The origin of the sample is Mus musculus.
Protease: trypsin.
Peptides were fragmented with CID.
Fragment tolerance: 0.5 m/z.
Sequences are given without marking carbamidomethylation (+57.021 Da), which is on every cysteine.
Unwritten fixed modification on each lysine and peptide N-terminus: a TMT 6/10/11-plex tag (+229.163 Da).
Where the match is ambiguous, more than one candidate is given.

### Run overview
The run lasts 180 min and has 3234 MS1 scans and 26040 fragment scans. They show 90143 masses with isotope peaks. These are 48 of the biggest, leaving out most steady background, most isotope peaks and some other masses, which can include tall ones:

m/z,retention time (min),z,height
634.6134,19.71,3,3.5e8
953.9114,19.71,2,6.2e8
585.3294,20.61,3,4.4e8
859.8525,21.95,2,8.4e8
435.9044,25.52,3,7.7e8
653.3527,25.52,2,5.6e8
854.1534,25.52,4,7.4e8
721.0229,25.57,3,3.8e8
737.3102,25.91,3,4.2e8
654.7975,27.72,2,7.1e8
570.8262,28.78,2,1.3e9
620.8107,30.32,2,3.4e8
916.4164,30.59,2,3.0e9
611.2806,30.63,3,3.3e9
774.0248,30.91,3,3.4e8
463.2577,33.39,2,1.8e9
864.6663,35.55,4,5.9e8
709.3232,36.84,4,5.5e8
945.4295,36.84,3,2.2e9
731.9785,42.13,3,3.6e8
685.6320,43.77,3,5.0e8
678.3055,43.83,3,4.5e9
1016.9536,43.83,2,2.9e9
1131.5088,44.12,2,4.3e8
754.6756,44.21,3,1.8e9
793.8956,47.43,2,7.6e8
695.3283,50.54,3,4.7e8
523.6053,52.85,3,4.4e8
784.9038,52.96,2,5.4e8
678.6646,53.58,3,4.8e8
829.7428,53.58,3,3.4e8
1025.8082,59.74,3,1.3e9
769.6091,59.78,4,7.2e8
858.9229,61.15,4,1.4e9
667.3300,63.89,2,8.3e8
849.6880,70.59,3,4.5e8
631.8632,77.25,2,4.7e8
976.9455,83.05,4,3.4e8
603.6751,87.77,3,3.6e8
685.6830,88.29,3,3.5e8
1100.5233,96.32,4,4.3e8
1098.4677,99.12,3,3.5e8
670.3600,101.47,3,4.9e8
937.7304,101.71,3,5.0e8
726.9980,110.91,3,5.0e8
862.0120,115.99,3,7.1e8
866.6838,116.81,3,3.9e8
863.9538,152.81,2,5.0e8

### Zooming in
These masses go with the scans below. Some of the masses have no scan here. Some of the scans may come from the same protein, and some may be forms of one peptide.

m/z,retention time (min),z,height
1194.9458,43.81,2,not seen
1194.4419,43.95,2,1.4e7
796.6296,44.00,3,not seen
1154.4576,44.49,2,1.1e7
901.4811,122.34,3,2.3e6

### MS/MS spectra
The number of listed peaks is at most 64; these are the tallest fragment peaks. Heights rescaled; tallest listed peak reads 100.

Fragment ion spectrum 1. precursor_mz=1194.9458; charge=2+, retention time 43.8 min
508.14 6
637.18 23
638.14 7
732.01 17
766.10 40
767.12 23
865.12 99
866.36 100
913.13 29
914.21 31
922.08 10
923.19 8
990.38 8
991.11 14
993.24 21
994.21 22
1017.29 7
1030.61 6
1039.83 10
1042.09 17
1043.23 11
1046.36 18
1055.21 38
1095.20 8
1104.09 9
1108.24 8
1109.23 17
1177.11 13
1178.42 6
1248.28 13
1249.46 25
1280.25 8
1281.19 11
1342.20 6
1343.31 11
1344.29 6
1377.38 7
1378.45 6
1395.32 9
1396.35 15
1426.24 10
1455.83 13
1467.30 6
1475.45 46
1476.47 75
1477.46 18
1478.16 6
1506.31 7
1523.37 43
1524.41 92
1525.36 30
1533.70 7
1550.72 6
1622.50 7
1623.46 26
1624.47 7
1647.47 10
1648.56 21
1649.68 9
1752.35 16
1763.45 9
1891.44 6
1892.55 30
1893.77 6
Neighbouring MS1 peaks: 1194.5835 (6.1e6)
Fragment annotation: {"y8": 913.13, "y9 +E": 1042.09, "y11 +S(ph)A": 1280.25, "y12 +D": 1395.32, "y14 +GA": 1523.37, "y15 +V": 1622.50, "b2 +DY": 508.14, "b3 +E": 637.18, "b4 +E": 766.10, "b5 +V": 865.12, "b6 +G": 922.08, "b7 +A": 993.24, "b8 +D": 1108.24, "b11 +S(ph)AE": 1475.45, "b13 +GD": 1647.47, "b15 +DE": 1891.44, "y10-H2O": 1095.20, "y15-H3PO4": 1524.41, "b10-H3PO4": 1248.28, "b11-H3PO4": 1377.38, "b3 13C": 638.14, "b4 13C": 767.12, "y9 13C": 1043.23, "b11-H3PO4 13C": 1378.45, "y15-H3PO4 13C": 1525.36}
Possible identities: {"DYEEVGADS(ph)AEGDDEGEEY at M+1": "99%"}
From: Tubulin alpha-1C chain (Tuba1c, P68373)

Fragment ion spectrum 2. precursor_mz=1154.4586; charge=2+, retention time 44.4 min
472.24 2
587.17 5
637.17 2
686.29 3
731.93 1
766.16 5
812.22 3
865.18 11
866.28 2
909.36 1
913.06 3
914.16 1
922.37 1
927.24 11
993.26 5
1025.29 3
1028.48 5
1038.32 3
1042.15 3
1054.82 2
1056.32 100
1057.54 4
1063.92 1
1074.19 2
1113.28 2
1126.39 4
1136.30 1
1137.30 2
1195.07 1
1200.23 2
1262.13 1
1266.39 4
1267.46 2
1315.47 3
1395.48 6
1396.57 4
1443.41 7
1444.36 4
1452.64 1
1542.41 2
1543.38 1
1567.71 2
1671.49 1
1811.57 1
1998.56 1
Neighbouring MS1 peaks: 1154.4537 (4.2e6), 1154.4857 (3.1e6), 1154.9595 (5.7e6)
Fragment annotation: {"y8": 913.06, "y9 +E": 1042.15, "y12 +DSA": 1315.47, "y14 +GA": 1443.41, "y15 +V": 1542.41, "b3 +DYE": 637.17, "b4 +E": 766.16, "b5 +V": 865.18, "b7 +GA": 993.26, "b10 +DSA": 1266.39, "b11 +E": 1395.48, "b15": 1811.57, "b5 13C": 866.28, "y8 13C": 914.16, "b10 13C": 1267.46, "b11 13C": 1396.57, "y14 13C": 1444.36, "y15 13C": 1543.38}
Possible identities: {"DYEEVGADSAEGDDEGEEY": "99%"}
From: Tubulin alpha-1C chain (Tuba1c, P68373)

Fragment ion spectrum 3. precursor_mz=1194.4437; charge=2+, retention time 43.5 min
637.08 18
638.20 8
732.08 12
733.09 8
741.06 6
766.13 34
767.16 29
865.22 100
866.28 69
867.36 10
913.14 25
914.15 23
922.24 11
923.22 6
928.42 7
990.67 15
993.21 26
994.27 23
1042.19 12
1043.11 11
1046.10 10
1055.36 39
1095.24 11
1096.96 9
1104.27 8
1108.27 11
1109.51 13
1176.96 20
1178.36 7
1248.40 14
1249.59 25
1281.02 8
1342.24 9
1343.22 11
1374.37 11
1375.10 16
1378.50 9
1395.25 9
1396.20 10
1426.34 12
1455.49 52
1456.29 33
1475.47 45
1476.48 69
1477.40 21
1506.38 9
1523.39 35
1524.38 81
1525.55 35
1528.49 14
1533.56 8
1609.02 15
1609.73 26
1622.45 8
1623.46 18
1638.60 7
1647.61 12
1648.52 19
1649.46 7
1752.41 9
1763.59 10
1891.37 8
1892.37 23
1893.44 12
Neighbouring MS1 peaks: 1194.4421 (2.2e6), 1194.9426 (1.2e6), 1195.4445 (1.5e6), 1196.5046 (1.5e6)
Relative to scan 2, this peptide measures about 79.97 Da heavier. Shared peaks include scan 2's b3, b4, b5, b7, y8 and y9. Shifted by that mass: that scan's b11 to 1475.47, b15 to 1891.37, y12 to 1395.25, y14 to 1523.39, y15 to 1622.45.
Fragment annotation: {"y6": 741.06, "y8 +GD": 913.14, "y9 +E": 1042.19, "y12 +DS(ph)A": 1395.25, "y14 +GA": 1523.39, "y15 +V": 1622.45, "b3 +DYE": 637.08, "b4 +E": 766.13, "b5 +V": 865.22, "b6 +G": 922.24, "b7 +A": 993.21, "b8 +D": 1108.27, "b11 +S(ph)AE": 1475.47, "b13 +GD": 1647.61, "b15 +DE": 1891.37, "y10-H2O": 1095.24, "y15-H3PO4": 1524.38, "b10-H3PO4": 1248.40, "b3 13C": 638.20, "b5 13C": 866.28, "b6 13C": 923.22, "y15-H3PO4 13C": 1525.55}
Possible identities: {"DYEEVGADS(ph)AEGDDEGEEY": "99%"}
From: Tubulin alpha-1C chain (Tuba1c, P68373)

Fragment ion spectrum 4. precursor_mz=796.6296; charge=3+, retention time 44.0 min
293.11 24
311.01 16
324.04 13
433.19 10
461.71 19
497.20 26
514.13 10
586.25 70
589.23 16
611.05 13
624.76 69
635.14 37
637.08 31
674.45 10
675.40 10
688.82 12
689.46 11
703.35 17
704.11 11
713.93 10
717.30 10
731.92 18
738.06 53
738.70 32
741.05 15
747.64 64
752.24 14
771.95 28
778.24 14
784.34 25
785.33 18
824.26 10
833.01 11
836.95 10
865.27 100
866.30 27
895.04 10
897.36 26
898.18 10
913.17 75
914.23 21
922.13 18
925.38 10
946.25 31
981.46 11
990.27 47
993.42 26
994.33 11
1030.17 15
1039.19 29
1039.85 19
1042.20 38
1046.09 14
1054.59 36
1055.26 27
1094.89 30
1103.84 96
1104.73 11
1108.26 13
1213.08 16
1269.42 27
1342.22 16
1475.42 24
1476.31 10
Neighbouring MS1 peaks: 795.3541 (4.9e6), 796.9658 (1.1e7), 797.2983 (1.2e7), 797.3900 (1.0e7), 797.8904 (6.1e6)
Same neutral mass as scan 3, at another charge. Shared peaks include that scan's b3, b5, b7, b8, b11, y6, y8 and y9.
Fragment annotation: {"y2 +EY": 311.01, "y6": 741.05, "y8 +GD": 913.17, "y9 +E": 1042.20, "b3 +DYE": 637.08, "b5 +EV": 865.27, "b6²⁺ +G": 461.71, "b7 +A": 993.42, "b8 +D": 1108.26, "b11 +S(ph)AE": 1475.42, "b11²⁺": 738.06, "b13²⁺ +GD": 824.26, "b15²⁺ +DE": 946.25, "b17²⁺ +GE": 1039.19, "b18²⁺ +E": 1103.84, "b9-H3PO4²⁺": 589.23, "b10-H3PO4²⁺": 624.76, "b11-H3PO4²⁺": 689.46, "b14-H3PO4²⁺": 833.01, "b15-H3PO4²⁺": 897.36, "b17-H3PO4²⁺": 990.27, "b18-H3PO4²⁺": 1055.26, "b18-H2O²⁺": 1094.89, "y4 or b7²⁺": 497.20, "b5 13C": 866.30, "y8 13C": 914.23, "b7 13C": 994.33, "b11 13C": 1476.31}
Possible identities: {"DYEEVGADS(ph)AEGDDEGEEY": "99%"}
From: Tubulin alpha-1C chain (Tuba1c, P68373)

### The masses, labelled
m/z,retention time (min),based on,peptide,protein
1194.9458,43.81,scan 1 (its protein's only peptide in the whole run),DYEEVGADS(ph)AEGDDEGEEY at M+1,Tuba1c (rests on one peptide)
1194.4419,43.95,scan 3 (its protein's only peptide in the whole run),DYEEVGADS(ph)AEGDDEGEEY,Tuba1c (rests on one peptide)
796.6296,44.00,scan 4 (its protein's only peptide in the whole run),DYEEVGADS(ph)AEGDDEGEEY,Tuba1c (rests on one peptide)
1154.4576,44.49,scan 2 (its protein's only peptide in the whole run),DYEEVGADSAEGDDEGEEY,Tuba1c (rests on one peptide)
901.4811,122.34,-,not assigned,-